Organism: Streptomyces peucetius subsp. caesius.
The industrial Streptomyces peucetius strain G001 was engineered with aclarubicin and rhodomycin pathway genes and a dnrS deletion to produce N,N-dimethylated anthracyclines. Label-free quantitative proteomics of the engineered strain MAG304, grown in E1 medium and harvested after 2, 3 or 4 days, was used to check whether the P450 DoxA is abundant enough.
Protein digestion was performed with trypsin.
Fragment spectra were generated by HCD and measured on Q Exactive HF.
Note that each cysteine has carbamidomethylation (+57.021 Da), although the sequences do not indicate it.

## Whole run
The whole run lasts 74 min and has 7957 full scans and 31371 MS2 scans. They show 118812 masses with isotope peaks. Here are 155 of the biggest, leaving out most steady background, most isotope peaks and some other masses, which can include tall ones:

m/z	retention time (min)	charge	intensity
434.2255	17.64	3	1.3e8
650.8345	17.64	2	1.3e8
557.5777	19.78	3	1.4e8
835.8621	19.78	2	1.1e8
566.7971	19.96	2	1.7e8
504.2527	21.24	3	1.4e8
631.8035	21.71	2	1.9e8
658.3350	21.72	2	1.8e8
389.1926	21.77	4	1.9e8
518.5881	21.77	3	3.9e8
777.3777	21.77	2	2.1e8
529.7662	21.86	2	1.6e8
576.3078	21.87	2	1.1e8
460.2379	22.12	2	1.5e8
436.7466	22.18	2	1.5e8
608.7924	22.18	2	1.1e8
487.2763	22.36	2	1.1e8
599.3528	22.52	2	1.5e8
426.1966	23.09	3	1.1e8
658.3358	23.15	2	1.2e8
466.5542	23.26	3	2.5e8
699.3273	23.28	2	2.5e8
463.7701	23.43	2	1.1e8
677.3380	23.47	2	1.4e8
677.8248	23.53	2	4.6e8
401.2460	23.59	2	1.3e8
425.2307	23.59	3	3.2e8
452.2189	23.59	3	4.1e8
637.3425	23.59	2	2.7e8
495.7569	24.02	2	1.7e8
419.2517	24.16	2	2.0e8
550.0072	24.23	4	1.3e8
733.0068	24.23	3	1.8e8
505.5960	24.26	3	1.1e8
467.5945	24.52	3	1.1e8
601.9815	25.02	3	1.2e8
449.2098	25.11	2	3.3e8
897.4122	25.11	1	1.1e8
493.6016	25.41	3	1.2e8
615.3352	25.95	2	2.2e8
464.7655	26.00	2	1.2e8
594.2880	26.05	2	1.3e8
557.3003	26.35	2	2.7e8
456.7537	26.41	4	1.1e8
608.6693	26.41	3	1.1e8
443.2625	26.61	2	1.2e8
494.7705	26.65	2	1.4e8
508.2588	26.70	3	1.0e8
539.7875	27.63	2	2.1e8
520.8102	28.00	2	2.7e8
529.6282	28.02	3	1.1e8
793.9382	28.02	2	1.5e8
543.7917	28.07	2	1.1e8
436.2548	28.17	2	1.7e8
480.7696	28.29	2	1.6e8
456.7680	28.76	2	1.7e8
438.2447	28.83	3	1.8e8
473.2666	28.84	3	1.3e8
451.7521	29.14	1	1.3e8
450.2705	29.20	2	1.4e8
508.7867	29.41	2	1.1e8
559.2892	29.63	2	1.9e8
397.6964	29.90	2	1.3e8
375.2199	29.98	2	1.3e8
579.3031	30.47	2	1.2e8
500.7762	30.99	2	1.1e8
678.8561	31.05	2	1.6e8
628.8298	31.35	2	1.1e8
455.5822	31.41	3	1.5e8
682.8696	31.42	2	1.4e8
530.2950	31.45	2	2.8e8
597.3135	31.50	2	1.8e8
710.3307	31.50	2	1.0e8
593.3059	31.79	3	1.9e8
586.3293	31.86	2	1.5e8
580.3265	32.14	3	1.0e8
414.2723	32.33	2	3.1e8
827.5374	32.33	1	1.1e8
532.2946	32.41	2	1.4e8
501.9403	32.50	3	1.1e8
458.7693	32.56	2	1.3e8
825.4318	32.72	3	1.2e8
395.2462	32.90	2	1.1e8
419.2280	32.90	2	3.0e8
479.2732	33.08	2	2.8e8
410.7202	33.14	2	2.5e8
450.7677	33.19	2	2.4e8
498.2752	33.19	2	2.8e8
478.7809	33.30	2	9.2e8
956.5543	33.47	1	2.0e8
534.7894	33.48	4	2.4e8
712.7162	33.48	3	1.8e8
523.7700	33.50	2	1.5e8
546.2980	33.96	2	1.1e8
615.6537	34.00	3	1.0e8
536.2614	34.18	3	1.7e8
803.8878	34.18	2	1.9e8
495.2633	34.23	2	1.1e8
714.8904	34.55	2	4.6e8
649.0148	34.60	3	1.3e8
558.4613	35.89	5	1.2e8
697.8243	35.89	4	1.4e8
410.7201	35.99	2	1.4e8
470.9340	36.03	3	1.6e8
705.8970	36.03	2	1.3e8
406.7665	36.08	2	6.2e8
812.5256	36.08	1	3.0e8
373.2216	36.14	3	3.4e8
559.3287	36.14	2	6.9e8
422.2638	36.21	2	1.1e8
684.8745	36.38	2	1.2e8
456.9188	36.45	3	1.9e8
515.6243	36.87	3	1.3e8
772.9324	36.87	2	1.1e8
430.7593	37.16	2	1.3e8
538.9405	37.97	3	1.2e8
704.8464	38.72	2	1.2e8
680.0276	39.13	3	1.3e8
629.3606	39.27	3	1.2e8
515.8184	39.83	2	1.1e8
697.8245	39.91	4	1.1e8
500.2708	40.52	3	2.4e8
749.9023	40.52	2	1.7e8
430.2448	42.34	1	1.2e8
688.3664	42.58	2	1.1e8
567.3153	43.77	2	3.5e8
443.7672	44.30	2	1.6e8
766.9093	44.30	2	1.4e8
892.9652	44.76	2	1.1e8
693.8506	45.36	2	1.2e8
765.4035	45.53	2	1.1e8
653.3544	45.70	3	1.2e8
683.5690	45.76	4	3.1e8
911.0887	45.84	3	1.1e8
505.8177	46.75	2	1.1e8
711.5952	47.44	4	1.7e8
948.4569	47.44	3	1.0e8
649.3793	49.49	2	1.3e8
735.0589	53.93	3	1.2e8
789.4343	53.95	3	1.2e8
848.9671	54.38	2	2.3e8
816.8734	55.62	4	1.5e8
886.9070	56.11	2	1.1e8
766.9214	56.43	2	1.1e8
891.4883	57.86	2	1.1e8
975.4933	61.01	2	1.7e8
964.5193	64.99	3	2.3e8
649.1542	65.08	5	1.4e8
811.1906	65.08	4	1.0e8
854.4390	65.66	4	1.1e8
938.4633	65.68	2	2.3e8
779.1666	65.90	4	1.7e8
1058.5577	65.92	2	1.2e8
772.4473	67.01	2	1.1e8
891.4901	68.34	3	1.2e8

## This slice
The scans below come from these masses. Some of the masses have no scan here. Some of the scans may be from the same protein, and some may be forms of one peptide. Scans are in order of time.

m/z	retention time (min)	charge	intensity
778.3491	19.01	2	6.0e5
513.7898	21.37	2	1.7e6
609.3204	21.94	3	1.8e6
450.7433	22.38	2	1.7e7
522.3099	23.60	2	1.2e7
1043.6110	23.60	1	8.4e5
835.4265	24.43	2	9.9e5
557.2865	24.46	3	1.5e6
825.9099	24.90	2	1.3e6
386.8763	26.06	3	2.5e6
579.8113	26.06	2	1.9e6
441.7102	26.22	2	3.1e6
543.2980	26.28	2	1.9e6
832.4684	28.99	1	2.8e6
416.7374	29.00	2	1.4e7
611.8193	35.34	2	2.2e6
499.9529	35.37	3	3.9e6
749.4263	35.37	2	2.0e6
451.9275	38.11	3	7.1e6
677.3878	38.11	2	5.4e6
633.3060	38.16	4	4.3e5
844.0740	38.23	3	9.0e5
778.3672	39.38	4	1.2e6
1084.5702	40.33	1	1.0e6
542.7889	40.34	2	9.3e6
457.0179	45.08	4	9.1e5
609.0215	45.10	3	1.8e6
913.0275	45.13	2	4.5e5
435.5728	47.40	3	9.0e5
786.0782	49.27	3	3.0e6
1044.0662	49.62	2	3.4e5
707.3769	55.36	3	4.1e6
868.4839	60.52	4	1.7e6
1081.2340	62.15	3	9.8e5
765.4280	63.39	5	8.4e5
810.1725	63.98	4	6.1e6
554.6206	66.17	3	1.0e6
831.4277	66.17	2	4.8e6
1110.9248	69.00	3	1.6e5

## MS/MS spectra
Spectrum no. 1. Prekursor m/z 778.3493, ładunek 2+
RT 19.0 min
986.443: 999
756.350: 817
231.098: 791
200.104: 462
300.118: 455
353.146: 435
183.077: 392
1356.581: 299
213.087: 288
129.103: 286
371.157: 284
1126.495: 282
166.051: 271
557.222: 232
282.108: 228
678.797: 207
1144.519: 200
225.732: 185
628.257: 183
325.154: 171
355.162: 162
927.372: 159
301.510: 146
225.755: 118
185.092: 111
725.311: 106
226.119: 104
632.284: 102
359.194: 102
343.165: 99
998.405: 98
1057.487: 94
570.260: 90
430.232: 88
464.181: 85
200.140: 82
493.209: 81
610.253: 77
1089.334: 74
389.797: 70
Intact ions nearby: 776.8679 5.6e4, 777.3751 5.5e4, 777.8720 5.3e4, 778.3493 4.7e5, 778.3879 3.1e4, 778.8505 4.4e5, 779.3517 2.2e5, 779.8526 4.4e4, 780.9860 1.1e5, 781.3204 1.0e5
Peaks accounted for:
mz,ion
231.098,y2 +PD
359.194,y3 +K
430.232,y4 +A
632.284,y6 +SD
986.443,y10
1057.487,y11 +A
1144.519,y12 +S
1356.581,y14 +PD
678.797,y14++
200.104,b2 +AQ
570.260,b6
213.087,y2-H2O
1126.495,y12-H2O
183.077,b2-NH3
200.140,int. AK
226.119,int. QP
282.108,int. PDS-H2O
300.118,int. PDS
355.162,int. PGAE
371.157,int. PDSA
557.222,int. PGAESD
Suggested sequence: AQPDSAPGAESDAKPD 0.99

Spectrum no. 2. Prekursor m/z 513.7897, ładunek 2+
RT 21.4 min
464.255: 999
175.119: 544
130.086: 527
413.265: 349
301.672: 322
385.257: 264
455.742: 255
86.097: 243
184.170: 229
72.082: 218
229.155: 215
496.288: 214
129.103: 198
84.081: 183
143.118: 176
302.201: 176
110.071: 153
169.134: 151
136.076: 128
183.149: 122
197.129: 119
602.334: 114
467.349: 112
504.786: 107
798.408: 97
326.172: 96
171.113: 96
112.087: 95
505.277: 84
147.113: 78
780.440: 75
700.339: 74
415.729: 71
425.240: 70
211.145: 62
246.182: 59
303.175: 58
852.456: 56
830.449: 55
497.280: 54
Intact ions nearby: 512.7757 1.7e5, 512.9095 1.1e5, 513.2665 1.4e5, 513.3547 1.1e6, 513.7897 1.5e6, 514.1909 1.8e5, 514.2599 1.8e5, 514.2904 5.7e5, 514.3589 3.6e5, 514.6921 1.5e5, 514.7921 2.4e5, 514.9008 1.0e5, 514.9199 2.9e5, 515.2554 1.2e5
Peaks accounted for:
mz,ion
175.119,y1 +R
602.334,y5
301.672,y5++
830.449,y7 +LD
415.729,y7++
464.255,y8++ +P
197.129,b2 +VP
425.240,b4 +LD
852.456,b8
700.339,y6-NH3
455.742,y8-NH3++
169.134,a2
504.786,parent-H2O++
505.277,parent-NH3++
183.149,int. PL-CO
211.145,int. PL
326.172,int. PLD
72.082,Imm-V
86.097,Imm-L/I
112.087,Imm-R-NH3
Suggested sequence: VPLDEAARR 0.95

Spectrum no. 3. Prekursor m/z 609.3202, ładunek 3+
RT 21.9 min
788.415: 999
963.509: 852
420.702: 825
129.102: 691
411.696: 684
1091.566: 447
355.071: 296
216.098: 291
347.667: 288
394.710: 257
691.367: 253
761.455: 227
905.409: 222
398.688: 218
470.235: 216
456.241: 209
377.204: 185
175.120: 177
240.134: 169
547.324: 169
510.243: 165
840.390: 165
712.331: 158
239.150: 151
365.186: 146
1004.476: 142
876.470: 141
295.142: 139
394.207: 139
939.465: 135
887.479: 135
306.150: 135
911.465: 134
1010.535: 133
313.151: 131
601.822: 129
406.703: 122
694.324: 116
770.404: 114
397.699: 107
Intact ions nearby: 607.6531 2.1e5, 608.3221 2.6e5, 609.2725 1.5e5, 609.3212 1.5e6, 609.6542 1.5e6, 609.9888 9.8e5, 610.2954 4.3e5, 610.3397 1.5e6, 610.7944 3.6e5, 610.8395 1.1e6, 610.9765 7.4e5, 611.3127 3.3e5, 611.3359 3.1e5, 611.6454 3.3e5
Peaks accounted for:
mz,ion
377.204,y3 +TEK
691.367,y7
788.415,y8 +P
394.710,y8++
887.479,y9 +V
510.243,b4
306.150,b5++ +T
712.331,b6 +T
840.390,b7 +Q
420.702,b7++
939.465,b8 +V
470.235,b8++
129.102,y1-H2O
770.404,y8-H2O
694.324,b6-H2O
347.667,b6-H2O++
411.696,b7-H2O++
911.465,a8
216.098,int. GGT
313.151,int. PGGT
Suggested sequence: RSEHTTQVVPGGTVTEK 0.99
Protein: Histidinol dehydrogenase (hisD, A0ABY6IKK9)

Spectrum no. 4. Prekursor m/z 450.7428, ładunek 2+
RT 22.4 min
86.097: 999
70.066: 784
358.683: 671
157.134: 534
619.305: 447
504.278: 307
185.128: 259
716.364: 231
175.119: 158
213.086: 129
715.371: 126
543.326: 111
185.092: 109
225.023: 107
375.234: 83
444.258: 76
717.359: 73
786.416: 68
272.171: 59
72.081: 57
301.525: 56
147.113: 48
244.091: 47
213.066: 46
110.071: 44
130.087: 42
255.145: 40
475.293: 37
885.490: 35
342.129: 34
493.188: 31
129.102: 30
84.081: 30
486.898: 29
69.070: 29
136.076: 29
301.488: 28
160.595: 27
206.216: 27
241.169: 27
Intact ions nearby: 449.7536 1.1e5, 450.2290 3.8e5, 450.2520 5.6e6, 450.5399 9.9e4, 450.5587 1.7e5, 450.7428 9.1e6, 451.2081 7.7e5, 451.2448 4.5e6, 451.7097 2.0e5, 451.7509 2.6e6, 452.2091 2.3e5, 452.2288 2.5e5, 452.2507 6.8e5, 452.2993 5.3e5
Peaks accounted for:
mz,ion
175.119,y1 +R
375.234,y3 +TV
504.278,y4 +E
619.305,y5 +D
716.364,y6 +P
358.683,y6++
185.128,b2 +LA
157.134,a2
185.092,int. PD-CO
213.086,int. PD
342.129,int. PDE
70.066,Imm-P
72.081,Imm-V
86.097,Imm-L/I
Suggested sequence: LAPDETVR 0.75
Protein: D-inositol 3-phosphate glycosyltransferase (OGH68_11795, A0ABY6I8C1), if the peptide is right
Likely also present: IAGDVATPR [z=2] - y2 272.171, y4 444.258, y5 543.326, y7 715.371, y8 786.416

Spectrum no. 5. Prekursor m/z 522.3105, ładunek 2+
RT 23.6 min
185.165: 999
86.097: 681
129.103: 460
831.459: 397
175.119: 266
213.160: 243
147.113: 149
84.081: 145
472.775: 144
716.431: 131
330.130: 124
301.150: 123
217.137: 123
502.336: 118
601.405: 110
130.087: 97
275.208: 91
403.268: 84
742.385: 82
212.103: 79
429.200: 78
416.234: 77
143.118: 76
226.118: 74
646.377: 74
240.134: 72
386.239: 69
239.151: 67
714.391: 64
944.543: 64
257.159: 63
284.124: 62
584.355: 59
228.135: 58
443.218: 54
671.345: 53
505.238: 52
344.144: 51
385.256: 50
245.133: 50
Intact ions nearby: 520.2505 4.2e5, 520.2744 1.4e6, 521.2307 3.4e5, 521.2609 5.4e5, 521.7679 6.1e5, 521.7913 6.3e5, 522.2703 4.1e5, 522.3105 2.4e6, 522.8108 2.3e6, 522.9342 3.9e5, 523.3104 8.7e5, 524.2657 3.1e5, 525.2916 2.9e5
Peaks accounted for:
mz,ion
147.113,y1 +K
275.208,y2 +K
403.268,y3 +Q
502.336,y4 +V
601.405,y5 +V
716.431,y6 +D
831.459,y7 +D
416.234,y7++
944.543,y8 +L
472.775,y8++
213.160,b2 +VL
443.218,b4 +DD
129.103,y1-H2O
130.087,y1-NH3
385.256,y3-H2O
386.239,y3-NH3
185.165,a2
228.135,int. VQ
257.159,int. QK
330.130,int. DDV
344.144,int. LDD
429.200,int. DDVV
84.081,Imm-K-NH3
86.097,Imm-L/I
Suggested sequence: VLDDVVQKK 0.99
Protein: D-inositol 3-phosphate glycosyltransferase (OGH68_11795, A0ABY6I8C1)

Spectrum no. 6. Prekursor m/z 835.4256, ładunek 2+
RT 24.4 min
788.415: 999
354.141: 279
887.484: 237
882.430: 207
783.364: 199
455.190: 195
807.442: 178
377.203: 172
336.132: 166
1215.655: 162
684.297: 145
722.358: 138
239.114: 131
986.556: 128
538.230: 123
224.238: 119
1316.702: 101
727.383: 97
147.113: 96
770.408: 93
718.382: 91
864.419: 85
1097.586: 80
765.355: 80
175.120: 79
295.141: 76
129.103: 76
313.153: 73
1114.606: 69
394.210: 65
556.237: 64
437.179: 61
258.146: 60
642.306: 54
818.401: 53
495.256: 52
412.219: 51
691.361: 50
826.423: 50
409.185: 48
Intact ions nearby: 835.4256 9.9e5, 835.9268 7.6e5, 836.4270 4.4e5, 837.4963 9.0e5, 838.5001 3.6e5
Compared with scan 3, this peptide measures about 156.10 Da lighter. Recurring here: that scan's y3, y7, y8 and y9. Moved by the same mass: that scan's b4 to 354.141 (b3 here), b6 to 556.237 (b5 here), b7 to 684.297 (b6 here), b8 to 783.364 (b7 here).
Peaks accounted for:
mz,ion
147.113,y1 +K
377.203,y3 +TE
691.361,y7
788.415,y8 +P
887.484,y9 +V
986.556,y10 +V
1114.606,y11 +Q
1215.655,y12 +T
1316.702,y13 +T
727.383,y14++ +H
354.141,b3 +SEH
455.190,b4 +T
556.237,b5 +T
684.297,b6 +Q
783.364,b7 +V
882.430,b8 +V
129.103,y1-H2O
258.146,y2-H2O
770.408,y8-H2O
1097.586,y11-NH3
718.382,y14-H2O++
336.132,b3-H2O
437.179,b4-H2O
538.230,b5-H2O
765.355,b7-H2O
864.419,b8-H2O
826.423,parent-H2O++
239.114,int. HT
313.153,int. PGGT
412.219,int. PGGTV
Suggested sequence: SEHTTQVVPGGTVTEK 0.99
Protein: Histidinol dehydrogenase (hisD, A0ABY6IKK9)

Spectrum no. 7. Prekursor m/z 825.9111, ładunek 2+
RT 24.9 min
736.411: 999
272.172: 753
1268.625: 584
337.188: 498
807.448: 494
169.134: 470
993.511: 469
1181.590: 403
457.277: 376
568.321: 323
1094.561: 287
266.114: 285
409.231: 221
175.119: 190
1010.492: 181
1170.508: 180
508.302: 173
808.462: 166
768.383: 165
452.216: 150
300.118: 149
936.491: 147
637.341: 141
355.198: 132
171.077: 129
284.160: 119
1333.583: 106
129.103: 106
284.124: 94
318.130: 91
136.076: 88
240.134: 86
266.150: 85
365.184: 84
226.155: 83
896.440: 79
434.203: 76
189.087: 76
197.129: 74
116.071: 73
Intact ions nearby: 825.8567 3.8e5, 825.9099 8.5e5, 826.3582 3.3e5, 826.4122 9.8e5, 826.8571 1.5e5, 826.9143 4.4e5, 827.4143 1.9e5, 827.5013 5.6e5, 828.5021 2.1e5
Peaks accounted for:
mz,ion
175.119,y1 +R
272.172,y2 +P
568.321,y5 +PAQ
736.411,y7 +PA
807.448,y8 +A
936.491,y9 +E
993.511,y10 +G
1094.561,y11 +T
1181.590,y12 +S
1268.625,y13 +S
284.124,b3 +EGP
266.114,b3-H2O
365.184,b4-H2O
452.216,b5-H2O
169.134,int. PV-CO
171.077,int. ST-H2O
189.087,int. ST
197.129,int. PV
240.134,int. APA
266.150,int. PAP
284.160,int. PVS
337.188,int. APAP
Suggested sequence: EGPVSSTGEAPAPAQPR 0.99

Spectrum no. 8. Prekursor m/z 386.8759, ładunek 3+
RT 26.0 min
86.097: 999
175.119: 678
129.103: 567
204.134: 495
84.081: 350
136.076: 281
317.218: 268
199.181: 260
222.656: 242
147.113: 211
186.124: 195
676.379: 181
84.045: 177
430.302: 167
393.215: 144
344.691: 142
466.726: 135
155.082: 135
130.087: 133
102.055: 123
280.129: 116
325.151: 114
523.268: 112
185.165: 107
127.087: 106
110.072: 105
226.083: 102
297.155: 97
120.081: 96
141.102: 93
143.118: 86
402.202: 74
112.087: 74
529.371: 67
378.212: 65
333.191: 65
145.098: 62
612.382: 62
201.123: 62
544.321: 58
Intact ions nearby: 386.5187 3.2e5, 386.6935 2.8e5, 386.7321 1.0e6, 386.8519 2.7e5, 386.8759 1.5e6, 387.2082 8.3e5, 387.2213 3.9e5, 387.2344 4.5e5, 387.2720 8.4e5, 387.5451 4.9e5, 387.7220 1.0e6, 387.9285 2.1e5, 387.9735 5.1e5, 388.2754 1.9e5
Peaks accounted for:
mz,ion
175.119,y1 +R
222.656,y3++ +LR
344.691,y5++ +ED
402.202,y6++ +D
466.726,y7++ +E
523.268,y8++ +I
199.181,a2
84.045,Imm-E-H2O
86.097,Imm-L/I
102.055,Imm-E
112.087,Imm-R-NH3
Suggested sequence: LIEDEDLRR 0.99
Protein: D-inositol 3-phosphate glycosyltransferase (OGH68_11795, A0ABY6I8C1)

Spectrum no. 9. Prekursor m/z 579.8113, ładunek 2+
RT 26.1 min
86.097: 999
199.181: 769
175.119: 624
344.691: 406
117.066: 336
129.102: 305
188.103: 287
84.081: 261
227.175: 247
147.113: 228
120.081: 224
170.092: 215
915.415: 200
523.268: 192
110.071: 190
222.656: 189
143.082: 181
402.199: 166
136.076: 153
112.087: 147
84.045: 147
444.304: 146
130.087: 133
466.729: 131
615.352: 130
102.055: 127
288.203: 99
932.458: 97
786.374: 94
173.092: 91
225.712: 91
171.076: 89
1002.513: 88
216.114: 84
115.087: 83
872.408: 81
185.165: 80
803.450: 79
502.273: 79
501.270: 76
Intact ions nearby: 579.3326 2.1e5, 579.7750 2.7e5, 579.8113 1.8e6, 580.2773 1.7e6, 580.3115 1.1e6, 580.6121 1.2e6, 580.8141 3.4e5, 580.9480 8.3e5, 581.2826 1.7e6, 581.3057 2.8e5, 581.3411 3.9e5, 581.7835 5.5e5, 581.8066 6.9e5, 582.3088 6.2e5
Same neutral mass as scan 8, in a different charge state and at about the same time. Recurring here: scan 8's y1, y5++, y7++ and y8++.
Peaks accounted for:
mz,ion
175.119,y1 +R
444.304,y3 +LR
344.691,y5++ +ED
466.729,y7++ +ED
523.268,y8++ +I
227.175,b2 +LI
786.374,y6-NH3
915.415,y7-NH3
199.181,a2
84.045,Imm-E-H2O
86.097,Imm-L/I
102.055,Imm-E
112.087,Imm-R-NH3
Suggested sequence: LIEDEDLRR 0.98
Protein: D-inositol 3-phosphate glycosyltransferase (OGH68_11795, A0ABY6I8C1)

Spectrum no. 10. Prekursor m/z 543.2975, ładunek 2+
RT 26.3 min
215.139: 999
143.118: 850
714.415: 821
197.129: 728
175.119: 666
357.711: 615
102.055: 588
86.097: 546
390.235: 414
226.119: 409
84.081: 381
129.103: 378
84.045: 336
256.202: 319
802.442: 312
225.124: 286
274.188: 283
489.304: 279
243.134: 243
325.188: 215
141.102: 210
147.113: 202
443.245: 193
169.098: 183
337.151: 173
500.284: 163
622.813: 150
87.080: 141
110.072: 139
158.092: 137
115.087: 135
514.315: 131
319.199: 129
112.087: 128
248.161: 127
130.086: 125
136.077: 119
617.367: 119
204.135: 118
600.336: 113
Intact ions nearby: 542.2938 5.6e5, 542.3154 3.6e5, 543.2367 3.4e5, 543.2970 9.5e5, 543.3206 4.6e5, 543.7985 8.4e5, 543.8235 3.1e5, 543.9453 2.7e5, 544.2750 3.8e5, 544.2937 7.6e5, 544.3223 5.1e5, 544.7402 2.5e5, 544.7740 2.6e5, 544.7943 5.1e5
Peaks accounted for:
mz,ion
147.113,y1 +K
248.161,y2 +T
319.199,y3 +A
390.235,y4 +A
489.304,y5 +V
617.367,y6 +Q
714.415,y7 +P
357.711,y7++
243.134,b2 +EL
129.103,y1-H2O
130.086,y1-NH3
600.336,y6-NH3
225.124,b2-H2O
102.055,a1
215.139,a2
226.119,int. PQ
325.188,int. PQV
84.045,Imm-E-H2O
84.081,Imm-K-NH3
86.097,Imm-L/I
Suggested sequence: ELEPQVAATK 0.99
Protein: Histidinol dehydrogenase (hisD, A0ABY6IKK9)

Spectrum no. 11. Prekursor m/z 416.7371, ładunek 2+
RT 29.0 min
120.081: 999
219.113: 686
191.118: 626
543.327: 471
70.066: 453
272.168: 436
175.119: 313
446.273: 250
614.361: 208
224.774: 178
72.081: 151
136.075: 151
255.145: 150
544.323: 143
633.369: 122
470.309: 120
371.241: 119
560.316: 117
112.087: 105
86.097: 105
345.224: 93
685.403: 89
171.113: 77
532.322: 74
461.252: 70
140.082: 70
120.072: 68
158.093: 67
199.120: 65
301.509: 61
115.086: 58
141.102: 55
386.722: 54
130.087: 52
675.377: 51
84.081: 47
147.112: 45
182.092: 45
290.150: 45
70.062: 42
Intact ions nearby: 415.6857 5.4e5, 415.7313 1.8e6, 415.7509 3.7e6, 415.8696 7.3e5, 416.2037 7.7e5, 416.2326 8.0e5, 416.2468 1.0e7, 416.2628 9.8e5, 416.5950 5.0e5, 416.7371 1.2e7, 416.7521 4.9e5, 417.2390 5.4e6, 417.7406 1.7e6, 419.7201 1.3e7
Peaks accounted for:
mz,ion
175.119,y1 +R
345.224,y3 +AV
446.273,y4 +T
543.327,y5 +P
272.168,y5++
614.361,y6 +A
685.403,y7 +A
219.113,b2 +FA
290.150,b3 +A
158.093,y1-NH3
191.118,a2
171.113,int. AV
70.066,Imm-P
72.081,Imm-V
112.087,Imm-R-NH3
120.081,Imm-F
Suggested sequence: FAAPTAVR 0.99
Protein: D-inositol 3-phosphate glycosyltransferase (OGH68_11795, A0ABY6I8C1)

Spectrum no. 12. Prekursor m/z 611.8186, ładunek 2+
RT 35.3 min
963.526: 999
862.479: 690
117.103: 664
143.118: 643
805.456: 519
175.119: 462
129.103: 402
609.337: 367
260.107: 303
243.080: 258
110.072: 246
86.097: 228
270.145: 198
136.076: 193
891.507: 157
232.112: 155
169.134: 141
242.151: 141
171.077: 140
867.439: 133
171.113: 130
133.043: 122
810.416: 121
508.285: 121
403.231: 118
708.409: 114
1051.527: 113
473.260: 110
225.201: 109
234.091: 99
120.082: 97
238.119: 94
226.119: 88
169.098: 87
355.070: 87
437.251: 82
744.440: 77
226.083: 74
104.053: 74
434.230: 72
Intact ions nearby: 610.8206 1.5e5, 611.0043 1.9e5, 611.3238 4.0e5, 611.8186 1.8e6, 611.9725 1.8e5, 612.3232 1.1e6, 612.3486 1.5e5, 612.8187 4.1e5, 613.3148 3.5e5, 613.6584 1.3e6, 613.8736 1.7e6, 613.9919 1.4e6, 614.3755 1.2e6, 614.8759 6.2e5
Peaks accounted for:
mz,ion
175.119,y1 +R
437.251,y3 +YV
508.285,y4 +A
609.337,y5 +T
708.409,y6 +V
805.456,y7 +P
403.231,y7++
862.479,y8 +G
963.526,y9 +T
260.107,b2 +VC
473.260,y9-H2O++
232.112,a2
133.043,Imm-C(cam)
136.076,Imm-Y
Suggested sequence: VCTGPVTAYVR 0.99
Protein: Shikimate dehydrogenase (OGH68_06135, A0ABY6I2F7)

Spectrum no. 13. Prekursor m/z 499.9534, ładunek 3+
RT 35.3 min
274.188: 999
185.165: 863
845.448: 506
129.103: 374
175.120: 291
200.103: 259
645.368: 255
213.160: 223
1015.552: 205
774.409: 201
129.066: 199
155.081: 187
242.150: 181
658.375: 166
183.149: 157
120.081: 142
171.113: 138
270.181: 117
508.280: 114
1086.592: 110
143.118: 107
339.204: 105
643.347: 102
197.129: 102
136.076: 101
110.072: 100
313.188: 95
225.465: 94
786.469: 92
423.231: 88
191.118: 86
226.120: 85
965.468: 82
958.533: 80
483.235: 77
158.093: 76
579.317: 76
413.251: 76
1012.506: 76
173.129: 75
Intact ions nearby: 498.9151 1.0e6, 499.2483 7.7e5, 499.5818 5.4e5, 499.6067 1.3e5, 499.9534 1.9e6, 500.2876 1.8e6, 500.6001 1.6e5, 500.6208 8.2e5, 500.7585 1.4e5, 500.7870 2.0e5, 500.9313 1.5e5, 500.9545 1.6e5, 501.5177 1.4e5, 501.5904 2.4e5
Peaks accounted for:
mz,ion
175.120,y1 +R
274.188,y2 +V
645.368,y6
774.409,y7 +E
845.448,y8 +A
423.231,y8++
958.533,y9 +L
1015.552,y10 +G
508.280,y10++
1086.592,y11 +A
579.317,y12++ +A
643.347,y14++ +GA
213.160,b2 +VL
270.181,b3 +G
158.093,y1-NH3
185.165,a2
129.066,int. GA
143.118,int. LG-CO
171.113,int. LG
200.103,int. GAA
242.150,int. LGA
313.188,int. LGAA
Suggested sequence: VLGAAAGLAEGAKDVR 0.99

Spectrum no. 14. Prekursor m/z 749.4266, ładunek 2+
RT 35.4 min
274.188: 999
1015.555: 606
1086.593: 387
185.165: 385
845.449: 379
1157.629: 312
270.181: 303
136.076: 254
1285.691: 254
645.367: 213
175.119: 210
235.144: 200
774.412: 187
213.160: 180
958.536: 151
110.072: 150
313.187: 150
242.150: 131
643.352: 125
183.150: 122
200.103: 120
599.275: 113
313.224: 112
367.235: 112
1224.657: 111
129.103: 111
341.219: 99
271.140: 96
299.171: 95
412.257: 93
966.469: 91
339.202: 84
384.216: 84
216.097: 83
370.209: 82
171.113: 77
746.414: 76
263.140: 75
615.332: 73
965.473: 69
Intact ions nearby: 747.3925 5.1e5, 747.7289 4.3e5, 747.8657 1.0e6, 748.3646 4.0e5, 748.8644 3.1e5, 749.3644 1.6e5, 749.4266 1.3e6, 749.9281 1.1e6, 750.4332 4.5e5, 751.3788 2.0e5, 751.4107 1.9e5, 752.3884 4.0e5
Same neutral mass as scan 13, in a different charge state and at about the same time. Recurring here: that scan's y2, y6, y7, y8, y9, y10, y11 and y14++.
Peaks accounted for:
mz,ion
175.119,y1 +R
274.188,y2 +V
645.367,y6
774.412,y7 +E
845.449,y8 +A
958.536,y9 +L
1015.555,y10 +G
1086.593,y11 +A
1157.629,y12 +A
1285.691,y14 +GA
643.352,y14++
213.160,b2 +VL
270.181,b3 +G
341.219,b4 +A
412.257,b5 +A
1224.657,b14
185.165,a2
313.224,a4
171.113,int. LG
200.103,int. GAA
242.150,int. LGA
271.140,int. GAAA
313.187,int. LGAA
Suggested sequence: VLGAAAGLAEGAKDVR 0.99

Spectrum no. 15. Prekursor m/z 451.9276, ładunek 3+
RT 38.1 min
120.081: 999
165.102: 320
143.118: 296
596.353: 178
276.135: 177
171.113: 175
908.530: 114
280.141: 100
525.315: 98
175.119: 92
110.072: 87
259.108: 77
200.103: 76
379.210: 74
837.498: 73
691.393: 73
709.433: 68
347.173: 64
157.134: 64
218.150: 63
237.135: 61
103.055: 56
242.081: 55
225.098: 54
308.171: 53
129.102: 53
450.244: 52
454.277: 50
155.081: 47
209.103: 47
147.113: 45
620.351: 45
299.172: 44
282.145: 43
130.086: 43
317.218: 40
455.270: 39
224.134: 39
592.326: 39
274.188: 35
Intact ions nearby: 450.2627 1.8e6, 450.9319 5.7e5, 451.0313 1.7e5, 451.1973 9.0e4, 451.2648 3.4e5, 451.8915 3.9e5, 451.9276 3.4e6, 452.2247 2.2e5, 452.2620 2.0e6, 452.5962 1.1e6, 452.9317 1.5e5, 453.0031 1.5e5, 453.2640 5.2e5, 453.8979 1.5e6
Peaks accounted for:
mz,ion
147.113,y1 +K
218.150,y2 +A
317.218,y3 +V
454.277,y4 +H
525.315,y5 +A
596.353,y6 +A
709.433,y7 +L
837.498,y9 +GA
908.530,y10 +A
276.135,b2 +FQ
347.173,b3 +A
129.102,y1-H2O
130.086,y1-NH3
259.108,b2-NH3
143.118,int. AV-CO
171.113,int. AV
200.103,int. QA
209.103,int. AH
237.135,int. HV
280.141,int. AAH
299.172,int. QAV
308.171,int. AHV
379.210,int. AAHV
110.072,Imm-H
120.081,Imm-F
Suggested sequence: FQAVAGALAAHVAK 0.99

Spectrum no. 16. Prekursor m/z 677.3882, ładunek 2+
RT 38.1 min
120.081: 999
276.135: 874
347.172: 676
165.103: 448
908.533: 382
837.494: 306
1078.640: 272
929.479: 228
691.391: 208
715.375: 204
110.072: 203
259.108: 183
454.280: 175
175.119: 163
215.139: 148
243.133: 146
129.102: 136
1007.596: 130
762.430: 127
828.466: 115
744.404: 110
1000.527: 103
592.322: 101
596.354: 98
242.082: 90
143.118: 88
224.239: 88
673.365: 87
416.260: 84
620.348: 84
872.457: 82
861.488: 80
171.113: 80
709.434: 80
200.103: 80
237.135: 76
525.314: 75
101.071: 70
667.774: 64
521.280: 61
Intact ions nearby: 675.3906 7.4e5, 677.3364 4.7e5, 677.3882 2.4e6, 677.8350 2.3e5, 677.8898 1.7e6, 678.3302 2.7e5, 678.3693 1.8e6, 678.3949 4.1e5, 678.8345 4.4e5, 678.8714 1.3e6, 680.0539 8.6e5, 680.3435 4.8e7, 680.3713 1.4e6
The same neutral mass as scan 15, in a different charge state and at about the same time. Shared peaks include that scan's b2, b3, y4, y5, y6, y7, y9 and y10.
Peaks accounted for:
mz,ion
454.280,y4
525.314,y5 +A
596.354,y6 +A
709.434,y7 +L
837.494,y9 +GA
908.533,y10 +A
1007.596,y11 +V
1078.640,y12 +A
276.135,b2 +FQ
347.172,b3 +A
129.102,y1-H2O
259.108,b2-NH3
143.118,int. AV-CO
171.113,int. AV
200.103,int. QA
237.135,int. HV
101.071,Imm-Q
110.072,Imm-H
120.081,Imm-F
Suggested sequence: FQAVAGALAAHVAK 0.99
Likely also present: ELLAGGAAAADVAAR [z=2] - y1 175.119, b2 243.133, y4 416.260, y7 673.365, y8 744.404, y10 872.457, y11 929.479

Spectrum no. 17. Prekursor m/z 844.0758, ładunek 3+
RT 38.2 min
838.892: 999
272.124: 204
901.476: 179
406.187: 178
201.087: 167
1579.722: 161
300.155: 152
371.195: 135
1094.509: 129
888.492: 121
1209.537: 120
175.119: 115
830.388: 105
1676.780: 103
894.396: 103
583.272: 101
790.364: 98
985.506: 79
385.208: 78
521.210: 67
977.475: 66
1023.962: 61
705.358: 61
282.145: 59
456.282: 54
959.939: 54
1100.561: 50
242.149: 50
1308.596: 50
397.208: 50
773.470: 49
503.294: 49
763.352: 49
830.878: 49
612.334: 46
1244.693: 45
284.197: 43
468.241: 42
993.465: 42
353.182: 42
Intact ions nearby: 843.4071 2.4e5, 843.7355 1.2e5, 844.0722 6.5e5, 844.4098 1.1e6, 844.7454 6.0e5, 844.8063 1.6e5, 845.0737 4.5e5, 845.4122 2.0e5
Peaks accounted for:
mz,ion
175.119,y1 +R
406.187,y3 +AC
521.210,y4 +D
763.352,y6 +NK
894.396,y7 +M
993.465,y8 +V
1094.509,y9 +T
1209.537,y10 +D
1308.596,y11 +V
1579.722,y14 +PSS
790.364,y14++
1676.780,y15 +P
838.892,y15++
959.939,y18++ +AGN
1023.962,y20++ +GA
300.155,b3 +VAE
371.195,b4 +A
612.334,b7 +LGA
830.388,y15-NH3++
282.145,b3-H2O
353.182,b4-H2O
201.087,int. AE
242.149,int. ALG
272.124,int. AEA
385.208,int. AEAL
583.272,int. PPSSVD
Suggested sequence: VAEALGAAGNPPSSVDTVMNKDACR 0.99

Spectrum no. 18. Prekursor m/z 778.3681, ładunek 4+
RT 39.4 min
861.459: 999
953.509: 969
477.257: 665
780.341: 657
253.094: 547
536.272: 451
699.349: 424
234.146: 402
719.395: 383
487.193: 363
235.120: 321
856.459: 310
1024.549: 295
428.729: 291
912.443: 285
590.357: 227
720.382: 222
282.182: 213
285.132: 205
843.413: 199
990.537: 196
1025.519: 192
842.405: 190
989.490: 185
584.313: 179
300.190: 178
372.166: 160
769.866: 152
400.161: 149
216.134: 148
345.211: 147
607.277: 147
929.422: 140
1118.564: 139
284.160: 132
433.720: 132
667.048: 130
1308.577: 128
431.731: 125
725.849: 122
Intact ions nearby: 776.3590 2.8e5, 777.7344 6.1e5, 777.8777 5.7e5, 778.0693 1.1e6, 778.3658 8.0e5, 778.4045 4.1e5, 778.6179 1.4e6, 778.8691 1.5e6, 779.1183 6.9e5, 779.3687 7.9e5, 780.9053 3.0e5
Peaks accounted for:
mz,ion
234.146,y2 +SK
590.357,y6
719.395,y7 +E
856.459,y8 +H
428.729,y8++
953.509,y9 +P
477.257,y9++
1024.549,y10 +A
300.190,b3 +IVS
584.313,b5 +FH
699.349,b6 +D
216.134,y2-H2O
912.443,y18-NH3++
282.182,b3-H2O
235.120,int. PH
253.094,int. HD
372.166,int. SFH
400.161,int. FHD
487.193,int. SFHD
Suggested sequence: IVSFHDPEDDDSCKDAAALAPHEATALSK 0.90

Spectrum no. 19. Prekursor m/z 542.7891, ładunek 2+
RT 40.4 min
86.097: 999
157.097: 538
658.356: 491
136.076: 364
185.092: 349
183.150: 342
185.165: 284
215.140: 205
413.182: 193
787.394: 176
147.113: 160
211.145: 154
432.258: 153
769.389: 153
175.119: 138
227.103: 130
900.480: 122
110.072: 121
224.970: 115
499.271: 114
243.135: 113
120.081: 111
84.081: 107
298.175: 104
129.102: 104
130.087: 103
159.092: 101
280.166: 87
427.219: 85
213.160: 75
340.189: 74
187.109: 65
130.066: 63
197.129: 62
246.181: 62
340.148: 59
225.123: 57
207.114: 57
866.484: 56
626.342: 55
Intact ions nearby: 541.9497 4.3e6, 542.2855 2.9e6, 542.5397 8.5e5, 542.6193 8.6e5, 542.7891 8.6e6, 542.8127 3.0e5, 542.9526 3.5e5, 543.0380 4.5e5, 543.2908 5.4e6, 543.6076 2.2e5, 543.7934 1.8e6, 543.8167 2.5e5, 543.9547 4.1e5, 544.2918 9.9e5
Peaks accounted for:
mz,ion
147.113,y1 +K
246.181,y2 +V
432.258,y3 +W
658.356,y5 +PE
787.394,y6 +E
900.480,y7 +I
499.271,y8++ +P
185.092,b2 +SP
298.175,b3 +I
427.219,b4 +E
129.102,y1-H2O
130.087,y1-NH3
769.389,y6-H2O
280.166,b3-H2O
157.097,a2
183.150,int. PI-CO
211.145,int. PI
215.140,int. IE-CO
225.123,int. IE-H2O
227.103,int. EP
243.135,int. IE
340.189,int. PIE
413.182,int. PEW
84.081,Imm-K-NH3
86.097,Imm-L/I
159.092,Imm-W
Suggested sequence: SPIEPEWVK 0.99
Protein: D-inositol 3-phosphate glycosyltransferase (OGH68_11795, A0ABY6I8C1)

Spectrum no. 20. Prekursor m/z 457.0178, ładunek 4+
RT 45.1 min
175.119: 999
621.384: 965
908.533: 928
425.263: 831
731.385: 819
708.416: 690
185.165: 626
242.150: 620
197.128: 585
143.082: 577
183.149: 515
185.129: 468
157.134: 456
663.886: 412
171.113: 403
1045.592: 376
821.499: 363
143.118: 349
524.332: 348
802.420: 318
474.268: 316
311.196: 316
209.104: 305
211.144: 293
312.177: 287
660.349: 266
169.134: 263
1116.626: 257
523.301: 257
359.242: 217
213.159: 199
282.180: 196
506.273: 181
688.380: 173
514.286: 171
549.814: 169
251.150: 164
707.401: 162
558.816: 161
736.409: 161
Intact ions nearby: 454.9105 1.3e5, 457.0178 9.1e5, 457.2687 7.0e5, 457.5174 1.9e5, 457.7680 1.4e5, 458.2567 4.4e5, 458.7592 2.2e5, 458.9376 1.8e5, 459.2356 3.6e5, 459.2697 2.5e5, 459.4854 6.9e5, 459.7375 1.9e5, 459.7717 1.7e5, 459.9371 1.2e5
Peaks accounted for:
mz,ion
175.119,y1 +R
312.177,y2 +H
425.263,y3 +L
524.332,y4 +V
621.384,y5 +P
311.196,y5++
708.416,y6 +S
821.499,y7 +L
908.533,y8 +S
1045.592,y9 +H
523.301,y9++
1116.626,y10 +A
558.816,y10++
663.886,y12++ +PI
707.401,y13++ +S
143.082,b2 +AA
242.150,b3 +V
549.814,y10-H2O++
143.118,int. AV-CO
157.134,int. IA-CO
169.134,int. PV-CO
171.113,int. AV
183.149,int. PI-CO
185.129,int. IA
185.165,int. VL-CO
197.128,int. PV
209.104,int. AH
211.144,int. PI
213.159,int. VL
251.150,int. LH
282.180,int. PIA
506.273,int. PIAHS
Suggested sequence: AAVLGSPIAHSLSPVLHR 0.99
Protein: Shikimate dehydrogenase (OGH68_06135, A0ABY6I2F7)

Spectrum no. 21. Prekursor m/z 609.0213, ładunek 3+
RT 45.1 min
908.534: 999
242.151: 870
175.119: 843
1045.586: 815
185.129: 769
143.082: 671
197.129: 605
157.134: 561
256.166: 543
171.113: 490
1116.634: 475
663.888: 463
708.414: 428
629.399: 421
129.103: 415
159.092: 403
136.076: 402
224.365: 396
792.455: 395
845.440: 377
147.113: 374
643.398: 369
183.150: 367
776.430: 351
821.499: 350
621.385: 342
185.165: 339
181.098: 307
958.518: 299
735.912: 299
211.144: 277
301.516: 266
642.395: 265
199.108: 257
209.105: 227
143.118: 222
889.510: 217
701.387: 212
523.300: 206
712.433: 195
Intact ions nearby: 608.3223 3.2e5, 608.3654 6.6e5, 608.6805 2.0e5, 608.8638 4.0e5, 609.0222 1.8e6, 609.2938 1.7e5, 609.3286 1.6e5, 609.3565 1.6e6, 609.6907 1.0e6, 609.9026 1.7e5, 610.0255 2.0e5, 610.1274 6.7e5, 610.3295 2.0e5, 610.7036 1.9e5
The same neutral mass as scan 20, in a different charge state and at about the same time. Recurring here: scan 20's y5, y6, y7, y8, y9, y9++, y10 and y12++.
Peaks accounted for:
mz,ion
175.119,y1 +R
621.385,y5
708.414,y6 +S
821.499,y7 +L
908.534,y8 +S
1045.586,y9 +H
523.300,y9++
1116.634,y10 +A
663.888,y12++ +PI
735.912,y14++ +GS
792.455,y15++ +L
143.082,b2 +AA
242.151,b3 +V
143.118,int. AV-CO
157.134,int. IA-CO
171.113,int. AV
183.150,int. PI-CO
185.129,int. IA
197.129,int. PV
209.105,int. AH
211.144,int. PI
Suggested sequence: AAVLGSPIAHSLSPVLHR 0.99
Protein: Shikimate dehydrogenase (OGH68_06135, A0ABY6I2F7)

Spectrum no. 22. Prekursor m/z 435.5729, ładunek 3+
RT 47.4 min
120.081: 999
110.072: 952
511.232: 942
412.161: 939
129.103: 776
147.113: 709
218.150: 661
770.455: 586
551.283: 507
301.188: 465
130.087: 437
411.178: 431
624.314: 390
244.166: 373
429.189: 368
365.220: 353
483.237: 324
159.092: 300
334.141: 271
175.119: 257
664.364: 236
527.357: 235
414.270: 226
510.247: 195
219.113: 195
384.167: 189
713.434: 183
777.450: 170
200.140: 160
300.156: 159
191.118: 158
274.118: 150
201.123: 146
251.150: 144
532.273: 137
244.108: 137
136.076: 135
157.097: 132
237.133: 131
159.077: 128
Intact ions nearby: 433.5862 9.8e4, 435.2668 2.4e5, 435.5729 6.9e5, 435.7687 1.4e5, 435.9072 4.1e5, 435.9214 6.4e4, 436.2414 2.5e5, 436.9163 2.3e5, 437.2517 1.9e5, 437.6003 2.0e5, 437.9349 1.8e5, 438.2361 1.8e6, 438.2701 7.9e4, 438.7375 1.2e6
Peaks accounted for:
mz,ion
147.113,y1 +K
218.150,y2 +A
365.220,y3 +F
551.283,y5 +DA
664.364,y6 +L
777.450,y7 +L
429.189,b3 +QYH
129.103,y1-H2O
130.087,y1-NH3
200.140,y2-H2O
201.123,y2-NH3
274.118,b2-H2O
411.178,b3-H2O
412.161,b3-NH3
510.247,b4-H2O
511.232,b4-NH3
624.314,b5-NH3
191.118,int. AF-CO
219.113,int. AF
237.133,int. HV
300.156,int. LDA
334.141,int. DAF
110.072,Imm-H
120.081,Imm-F
136.076,Imm-Y
Suggested sequence: QYHVLLDAFAK 0.99
Protein: D-inositol 3-phosphate glycosyltransferase (OGH68_11795, A0ABY6I8C1)
Likely also present: VGWIIGPK [z=2] - b2 157.097, y2 244.166, y3 301.188, y4 414.270, y5 527.357, y6 713.434, y7 770.455

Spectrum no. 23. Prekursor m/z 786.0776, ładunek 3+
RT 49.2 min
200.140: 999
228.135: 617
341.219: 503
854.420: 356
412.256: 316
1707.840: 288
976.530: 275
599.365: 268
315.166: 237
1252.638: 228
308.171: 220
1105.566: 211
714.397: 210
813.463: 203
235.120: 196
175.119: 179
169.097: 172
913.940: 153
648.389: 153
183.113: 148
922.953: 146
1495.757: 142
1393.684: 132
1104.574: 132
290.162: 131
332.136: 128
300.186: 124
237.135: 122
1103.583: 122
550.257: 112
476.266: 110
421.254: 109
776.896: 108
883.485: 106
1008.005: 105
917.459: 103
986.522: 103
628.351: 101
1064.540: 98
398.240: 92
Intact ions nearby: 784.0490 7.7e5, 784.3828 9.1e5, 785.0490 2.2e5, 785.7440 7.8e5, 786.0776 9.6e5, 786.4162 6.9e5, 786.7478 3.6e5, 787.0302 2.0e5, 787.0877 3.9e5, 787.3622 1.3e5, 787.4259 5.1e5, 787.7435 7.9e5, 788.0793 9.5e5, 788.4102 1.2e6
Peaks accounted for:
mz,ion
315.166,y4
599.365,y6 +RK
300.186,y6++
714.397,y7 +D
813.463,y8 +V
976.530,y9 +Y
1105.566,y10 +E
1252.638,y11 +F
1495.757,y14 +GSV
1707.840,y16 +PD
854.420,y16++
922.953,y17++ +H
1008.005,y19++ +AV
1064.540,y20++ +I
228.135,b2 +NL
341.219,b3 +I
412.256,b4 +A
648.389,b6 +VH
1103.583,b11
913.940,y17-H2O++
200.140,a2
169.097,int. PA
235.120,int. HP
237.135,int. VH
308.171,int. AVH
421.254,int. IAVH
Suggested sequence: NLIAVHPDGSVFEYVDRKPAAG with an M+1 precursor 0.99

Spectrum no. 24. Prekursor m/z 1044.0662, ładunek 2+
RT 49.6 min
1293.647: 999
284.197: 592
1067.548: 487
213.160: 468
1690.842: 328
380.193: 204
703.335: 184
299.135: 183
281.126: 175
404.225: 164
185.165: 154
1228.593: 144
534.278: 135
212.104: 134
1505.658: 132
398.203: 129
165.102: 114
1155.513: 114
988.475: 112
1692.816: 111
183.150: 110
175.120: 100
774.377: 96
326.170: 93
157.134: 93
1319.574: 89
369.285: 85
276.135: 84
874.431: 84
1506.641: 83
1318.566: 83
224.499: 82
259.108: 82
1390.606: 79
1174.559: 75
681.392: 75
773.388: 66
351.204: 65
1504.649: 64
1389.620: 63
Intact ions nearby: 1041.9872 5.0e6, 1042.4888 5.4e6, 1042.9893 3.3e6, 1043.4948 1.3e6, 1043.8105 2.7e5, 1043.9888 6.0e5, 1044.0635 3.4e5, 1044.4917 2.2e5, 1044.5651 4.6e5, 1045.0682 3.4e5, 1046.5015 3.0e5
Peaks accounted for:
mz,ion
175.120,y1 +R
404.225,y4 +TAG
703.335,y7 +PSD
774.377,y8 +A
1067.548,y11 +PPV
534.278,y11++
1293.647,y13 +PE
1690.842,y17
213.160,b2 +VL
284.197,b3 +A
185.165,a2
212.104,int. PN
281.126,int. PNS-H2O
299.135,int. PNS
326.170,int. VPE
398.203,int. PNSV
Suggested sequence: VLAIPNSVPEPPVAPSDTAGR 0.90
Protein: D-inositol 3-phosphate glycosyltransferase (OGH68_11795, A0ABY6I8C1)

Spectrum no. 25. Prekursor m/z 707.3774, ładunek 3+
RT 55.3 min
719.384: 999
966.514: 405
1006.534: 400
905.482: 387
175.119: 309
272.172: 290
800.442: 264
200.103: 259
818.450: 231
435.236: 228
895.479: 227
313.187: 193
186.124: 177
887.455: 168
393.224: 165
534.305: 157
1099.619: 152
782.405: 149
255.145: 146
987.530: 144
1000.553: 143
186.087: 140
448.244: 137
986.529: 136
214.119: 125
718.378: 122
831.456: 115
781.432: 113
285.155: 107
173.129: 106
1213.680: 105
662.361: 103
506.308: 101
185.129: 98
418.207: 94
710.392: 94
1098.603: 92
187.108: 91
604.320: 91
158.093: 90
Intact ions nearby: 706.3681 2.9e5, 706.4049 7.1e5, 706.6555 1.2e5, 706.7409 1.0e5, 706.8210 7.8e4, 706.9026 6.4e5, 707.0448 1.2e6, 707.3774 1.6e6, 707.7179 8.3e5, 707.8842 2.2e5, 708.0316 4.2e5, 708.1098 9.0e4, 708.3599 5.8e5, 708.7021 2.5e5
Peaks accounted for: nothing assigned
Suggested sequence: unassigned

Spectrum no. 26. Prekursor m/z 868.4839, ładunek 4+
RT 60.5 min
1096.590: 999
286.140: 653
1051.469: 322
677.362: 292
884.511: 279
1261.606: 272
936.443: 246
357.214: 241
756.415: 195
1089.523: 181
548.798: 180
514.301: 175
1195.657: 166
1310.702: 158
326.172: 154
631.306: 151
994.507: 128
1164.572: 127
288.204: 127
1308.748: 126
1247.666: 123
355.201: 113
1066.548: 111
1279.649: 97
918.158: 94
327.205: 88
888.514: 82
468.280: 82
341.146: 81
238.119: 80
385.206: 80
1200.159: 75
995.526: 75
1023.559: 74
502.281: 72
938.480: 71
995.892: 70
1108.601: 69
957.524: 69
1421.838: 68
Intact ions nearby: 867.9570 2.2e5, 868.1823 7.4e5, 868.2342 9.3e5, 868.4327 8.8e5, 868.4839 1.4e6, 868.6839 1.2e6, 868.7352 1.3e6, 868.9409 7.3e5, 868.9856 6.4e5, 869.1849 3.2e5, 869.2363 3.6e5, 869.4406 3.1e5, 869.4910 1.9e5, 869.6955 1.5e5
Peaks accounted for:
mz,ion
756.415,y6
884.511,y7 +K
1096.590,y9 +PD
548.798,y9++
1195.657,y10 +V
1308.748,y11 +L
1421.838,y12 +L
888.514,y16++
286.140,b3 +LGD
385.206,b4 +V
1310.702,b13
357.214,a4
468.280,int. PTGVL
Suggested sequence: LGDVTTVSVSITHDVVAPTGVLLVPDKPHFTVR with an M+1 precursor 0.90

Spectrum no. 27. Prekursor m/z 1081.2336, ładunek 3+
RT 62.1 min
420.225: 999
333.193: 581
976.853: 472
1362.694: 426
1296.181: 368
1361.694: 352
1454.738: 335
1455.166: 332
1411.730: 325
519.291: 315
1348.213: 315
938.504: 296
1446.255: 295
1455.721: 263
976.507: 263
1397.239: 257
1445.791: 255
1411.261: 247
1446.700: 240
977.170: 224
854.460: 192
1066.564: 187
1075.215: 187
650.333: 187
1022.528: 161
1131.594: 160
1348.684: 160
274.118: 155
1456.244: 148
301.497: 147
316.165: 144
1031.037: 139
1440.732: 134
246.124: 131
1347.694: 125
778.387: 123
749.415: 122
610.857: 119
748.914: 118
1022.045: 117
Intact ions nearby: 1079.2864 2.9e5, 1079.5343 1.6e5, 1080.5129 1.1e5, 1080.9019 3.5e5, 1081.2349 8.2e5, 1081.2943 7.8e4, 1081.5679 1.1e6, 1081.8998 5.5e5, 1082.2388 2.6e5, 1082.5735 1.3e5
Peaks accounted for: nothing assigned
Suggested sequence: no confident match

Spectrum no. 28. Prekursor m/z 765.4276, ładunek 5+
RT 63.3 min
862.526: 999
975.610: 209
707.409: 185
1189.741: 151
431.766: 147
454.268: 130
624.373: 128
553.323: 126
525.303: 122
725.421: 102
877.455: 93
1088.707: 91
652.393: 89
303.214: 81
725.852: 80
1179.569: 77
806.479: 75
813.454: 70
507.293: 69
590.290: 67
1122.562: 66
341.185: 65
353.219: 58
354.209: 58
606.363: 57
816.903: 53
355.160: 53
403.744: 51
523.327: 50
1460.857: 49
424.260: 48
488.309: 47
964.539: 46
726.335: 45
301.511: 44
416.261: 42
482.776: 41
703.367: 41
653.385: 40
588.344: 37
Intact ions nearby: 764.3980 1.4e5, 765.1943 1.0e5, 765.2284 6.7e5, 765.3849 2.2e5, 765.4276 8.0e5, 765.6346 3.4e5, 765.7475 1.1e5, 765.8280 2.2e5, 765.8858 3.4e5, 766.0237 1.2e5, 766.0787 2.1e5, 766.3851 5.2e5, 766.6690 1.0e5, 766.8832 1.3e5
Peaks accounted for:
mz,ion
416.261,y3 +QLR
553.323,y4 +H
652.393,y5 +V
862.526,y7 +PI
431.766,y7++
975.610,y8 +L
488.309,y8++
1088.707,y9 +L
1189.741,y10 +T
1460.857,y13 +GDV
341.185,b4
454.268,b5 +L
525.303,b6 +A
624.373,b7 +V
725.421,b8 +T
507.293,b6-H2O
606.363,b7-H2O
707.409,b8-H2O
806.479,b9-H2O
964.539,b11-H2O
353.219,int. PAAL
523.327,int. PAALAV
Suggested sequence: TPAALAVTVTGTPAAARPVAADSDGVGDVTLLPIVHQLR with an M+2 precursor 0.90

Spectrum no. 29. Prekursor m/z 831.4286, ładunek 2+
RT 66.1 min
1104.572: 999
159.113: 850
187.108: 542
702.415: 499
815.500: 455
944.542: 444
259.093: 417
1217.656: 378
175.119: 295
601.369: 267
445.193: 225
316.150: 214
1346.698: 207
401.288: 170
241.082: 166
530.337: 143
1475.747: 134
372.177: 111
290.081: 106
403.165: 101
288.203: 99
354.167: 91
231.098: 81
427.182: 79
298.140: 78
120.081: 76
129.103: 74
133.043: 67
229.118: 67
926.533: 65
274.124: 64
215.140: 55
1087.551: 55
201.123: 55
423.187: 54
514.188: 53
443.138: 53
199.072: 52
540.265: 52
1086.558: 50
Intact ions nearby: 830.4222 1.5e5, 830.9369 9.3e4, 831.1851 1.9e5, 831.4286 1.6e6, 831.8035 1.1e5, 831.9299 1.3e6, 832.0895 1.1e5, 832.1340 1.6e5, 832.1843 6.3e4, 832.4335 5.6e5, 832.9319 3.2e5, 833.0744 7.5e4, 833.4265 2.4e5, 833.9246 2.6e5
Peaks accounted for:
mz,ion
175.119,y1 +R
288.203,y2 +L
401.288,y3 +L
601.369,y5 +AE
702.415,y6 +T
815.500,y7 +L
944.542,y8 +E
1104.572,y9 +C
1217.656,y10 +L
1346.698,y11 +E
1475.747,y12 +E
187.108,b2 +SV
316.150,b3 +E
445.193,b4 +E
926.533,y8-H2O
1086.558,y9-H2O
1087.551,y9-NH3
298.140,b3-H2O
427.182,b4-H2O
540.265,b5-H2O
159.113,a2
201.123,int. VE-CO
215.140,int. LT
229.118,int. VE
231.098,int. EE-CO
241.082,int. EE-H2O
259.093,int. EE
274.124,int. LC
290.081,int. CE
354.167,int. EEL-H2O
372.177,int. EEL
403.165,int. ELC
133.043,Imm-C(cam)
Suggested sequence: SVEELCELTAELLR 0.99

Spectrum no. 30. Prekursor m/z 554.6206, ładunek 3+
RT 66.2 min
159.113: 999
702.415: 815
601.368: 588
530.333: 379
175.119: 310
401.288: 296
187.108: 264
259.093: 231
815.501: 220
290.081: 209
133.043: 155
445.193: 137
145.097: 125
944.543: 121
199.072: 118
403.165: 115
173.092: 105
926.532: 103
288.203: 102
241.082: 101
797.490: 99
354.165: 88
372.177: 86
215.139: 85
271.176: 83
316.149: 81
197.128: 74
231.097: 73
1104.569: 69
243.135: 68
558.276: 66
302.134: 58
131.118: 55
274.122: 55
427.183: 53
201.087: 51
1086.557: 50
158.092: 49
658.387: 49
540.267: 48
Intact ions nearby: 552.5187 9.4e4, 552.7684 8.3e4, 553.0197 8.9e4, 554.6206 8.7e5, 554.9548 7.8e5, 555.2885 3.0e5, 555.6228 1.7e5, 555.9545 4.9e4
The same neutral mass as scan 29, at another charge and at about the same time. The peaks in common include that scan's y1, y2, y3, y5, y6, y7, y8 and y9.
Peaks accounted for:
mz,ion
175.119,y1 +R
288.203,y2 +L
401.288,y3 +L
530.333,y4 +E
601.368,y5 +A
702.415,y6 +T
815.501,y7 +L
944.543,y8 +E
1104.569,y9 +C
187.108,b2 +SV
316.149,b3 +E
445.193,b4 +E
558.276,b5 +L
158.092,y1-NH3
271.176,y2-NH3
797.490,y7-H2O
926.532,y8-H2O
1086.557,y9-H2O
427.183,b4-H2O
540.267,b5-H2O
159.113,a2
145.097,int. TA-CO
173.092,int. TA
197.128,int. LT-H2O
201.087,int. AE
215.139,int. LT
231.097,int. EE-CO
241.082,int. EE-H2O
243.135,int. EL
259.093,int. EE
274.122,int. LC
290.081,int. CE
302.134,int. TAE
354.165,int. EEL-H2O
372.177,int. EEL
403.165,int. ELC
133.043,Imm-C(cam)
Suggested sequence: SVEELCELTAELLR 0.99

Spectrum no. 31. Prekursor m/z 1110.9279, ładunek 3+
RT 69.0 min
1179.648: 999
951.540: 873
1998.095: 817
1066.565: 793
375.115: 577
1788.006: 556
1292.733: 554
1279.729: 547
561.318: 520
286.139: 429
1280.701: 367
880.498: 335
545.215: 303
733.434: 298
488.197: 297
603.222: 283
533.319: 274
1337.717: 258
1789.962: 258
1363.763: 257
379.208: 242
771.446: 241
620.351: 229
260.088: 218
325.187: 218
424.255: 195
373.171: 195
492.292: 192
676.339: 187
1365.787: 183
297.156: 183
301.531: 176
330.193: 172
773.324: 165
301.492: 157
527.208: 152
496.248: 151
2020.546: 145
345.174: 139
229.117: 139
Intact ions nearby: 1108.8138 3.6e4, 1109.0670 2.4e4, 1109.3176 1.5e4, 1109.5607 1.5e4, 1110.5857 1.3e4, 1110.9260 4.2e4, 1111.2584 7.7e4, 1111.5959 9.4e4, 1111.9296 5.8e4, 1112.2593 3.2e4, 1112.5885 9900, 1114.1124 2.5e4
Peaks accounted for:
mz,ion
379.208,y3 +GFR
492.292,y4 +L
620.351,y5 +Q
733.434,y6 +I
880.498,y7 +F
951.540,y8 +A
1066.565,y9 +D
1179.648,y10 +L
1292.733,y11 +I
1363.763,y12 +A
1998.095,y18
286.139,b3 +AVD
373.171,b4 +S
545.215,b6 +GD
773.324,b8 +LD
527.208,b6-H2O
345.174,a4
229.117,int. DL
260.088,int. DSG
297.156,int. PAQ
325.187,int. PIN
375.115,int. DSGD
424.255,int. PINV
496.248,int. PAQQA
Suggested sequence: AVDSGDLDPINVHPLPAQQAILDAFIQLGFR 0.99

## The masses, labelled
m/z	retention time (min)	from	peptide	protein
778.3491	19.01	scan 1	AQPDSAPGAESDAKPD	-
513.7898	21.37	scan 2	VPLDEAARR	-
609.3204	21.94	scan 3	RSEHTTQVVPGGTVTEK	hisD
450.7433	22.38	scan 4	LAPDETVR (uncertain)	D-inositol 3-phosphate glycosyltransferase (A0ABY6I8C1), if the peptide is right
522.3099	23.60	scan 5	VLDDVVQKK	D-inositol 3-phosphate glycosyltransferase (A0ABY6I8C1)
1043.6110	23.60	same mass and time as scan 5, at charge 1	VLDDVVQKK	D-inositol 3-phosphate glycosyltransferase (A0ABY6I8C1)
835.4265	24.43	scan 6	SEHTTQVVPGGTVTEK	hisD
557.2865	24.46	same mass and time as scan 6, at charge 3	SEHTTQVVPGGTVTEK	hisD
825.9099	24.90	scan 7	EGPVSSTGEAPAPAQPR	-
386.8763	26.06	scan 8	LIEDEDLRR	D-inositol 3-phosphate glycosyltransferase (A0ABY6I8C1)
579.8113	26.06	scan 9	LIEDEDLRR	D-inositol 3-phosphate glycosyltransferase (A0ABY6I8C1)
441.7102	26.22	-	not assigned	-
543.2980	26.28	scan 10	ELEPQVAATK	hisD
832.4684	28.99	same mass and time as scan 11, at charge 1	FAAPTAVR	D-inositol 3-phosphate glycosyltransferase (A0ABY6I8C1)
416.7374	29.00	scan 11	FAAPTAVR	D-inositol 3-phosphate glycosyltransferase (A0ABY6I8C1)
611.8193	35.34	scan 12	VCTGPVTAYVR	Shikimate dehydrogenase (A0ABY6I2F7)
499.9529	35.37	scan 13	VLGAAAGLAEGAKDVR	-
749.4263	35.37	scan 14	VLGAAAGLAEGAKDVR	-
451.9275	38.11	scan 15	FQAVAGALAAHVAK	-
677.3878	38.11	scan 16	FQAVAGALAAHVAK	-
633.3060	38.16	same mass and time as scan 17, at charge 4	VAEALGAAGNPPSSVDTVMNKDACR	-
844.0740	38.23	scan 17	VAEALGAAGNPPSSVDTVMNKDACR	-
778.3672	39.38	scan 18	IVSFHDPEDDDSCKDAAALAPHEATALSK	-
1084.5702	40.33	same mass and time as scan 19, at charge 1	SPIEPEWVK	D-inositol 3-phosphate glycosyltransferase (A0ABY6I8C1)
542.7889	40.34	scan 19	SPIEPEWVK	D-inositol 3-phosphate glycosyltransferase (A0ABY6I8C1)
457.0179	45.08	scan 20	AAVLGSPIAHSLSPVLHR	Shikimate dehydrogenase (A0ABY6I2F7)
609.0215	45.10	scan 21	AAVLGSPIAHSLSPVLHR	Shikimate dehydrogenase (A0ABY6I2F7)
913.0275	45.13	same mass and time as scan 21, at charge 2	AAVLGSPIAHSLSPVLHR	Shikimate dehydrogenase (A0ABY6I2F7)
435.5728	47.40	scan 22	QYHVLLDAFAK	D-inositol 3-phosphate glycosyltransferase (A0ABY6I8C1)
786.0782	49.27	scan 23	NLIAVHPDGSVFEYVDRKPAAG with an M+1 precursor	-
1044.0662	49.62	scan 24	VLAIPNSVPEPPVAPSDTAGR	D-inositol 3-phosphate glycosyltransferase (A0ABY6I8C1)
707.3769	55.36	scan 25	not assigned	-
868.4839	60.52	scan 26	LGDVTTVSVSITHDVVAPTGVLLVPDKPHFTVR with an M+1 precursor	-
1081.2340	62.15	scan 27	not assigned	-
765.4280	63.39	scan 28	TPAALAVTVTGTPAAARPVAADSDGVGDVTLLPIVHQLR with an M+2 precursor	-
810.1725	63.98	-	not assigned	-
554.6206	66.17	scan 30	SVEELCELTAELLR	-
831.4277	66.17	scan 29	SVEELCELTAELLR	-
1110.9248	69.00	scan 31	AVDSGDLDPINVHPLPAQQAILDAFIQLGFR	-

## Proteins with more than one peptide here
- Scans 3, 6 and 10: 3 peptides of Histidinol dehydrogenase (hisD, A0ABY6IKK9). These scans cover residues 108-124 and 297-306 of its 450 residues.
- Scans 5, 8, 9, 11, 19, 22 and 24: 6 peptides of D-inositol 3-phosphate glycosyltransferase (OGH68_11795, A0ABY6I8C1). These scans cover residues 126-133, 184-204, 217-227, 269-277, 341-349 and 614-622 of its 676 residues. Scan 4 may belong here too.
- Scans 12, 20 and 21: 2 peptides of Shikimate dehydrogenase (OGH68_06135, A0ABY6I2F7). These scans cover residues 8-25 and 144-154 of its 276 residues.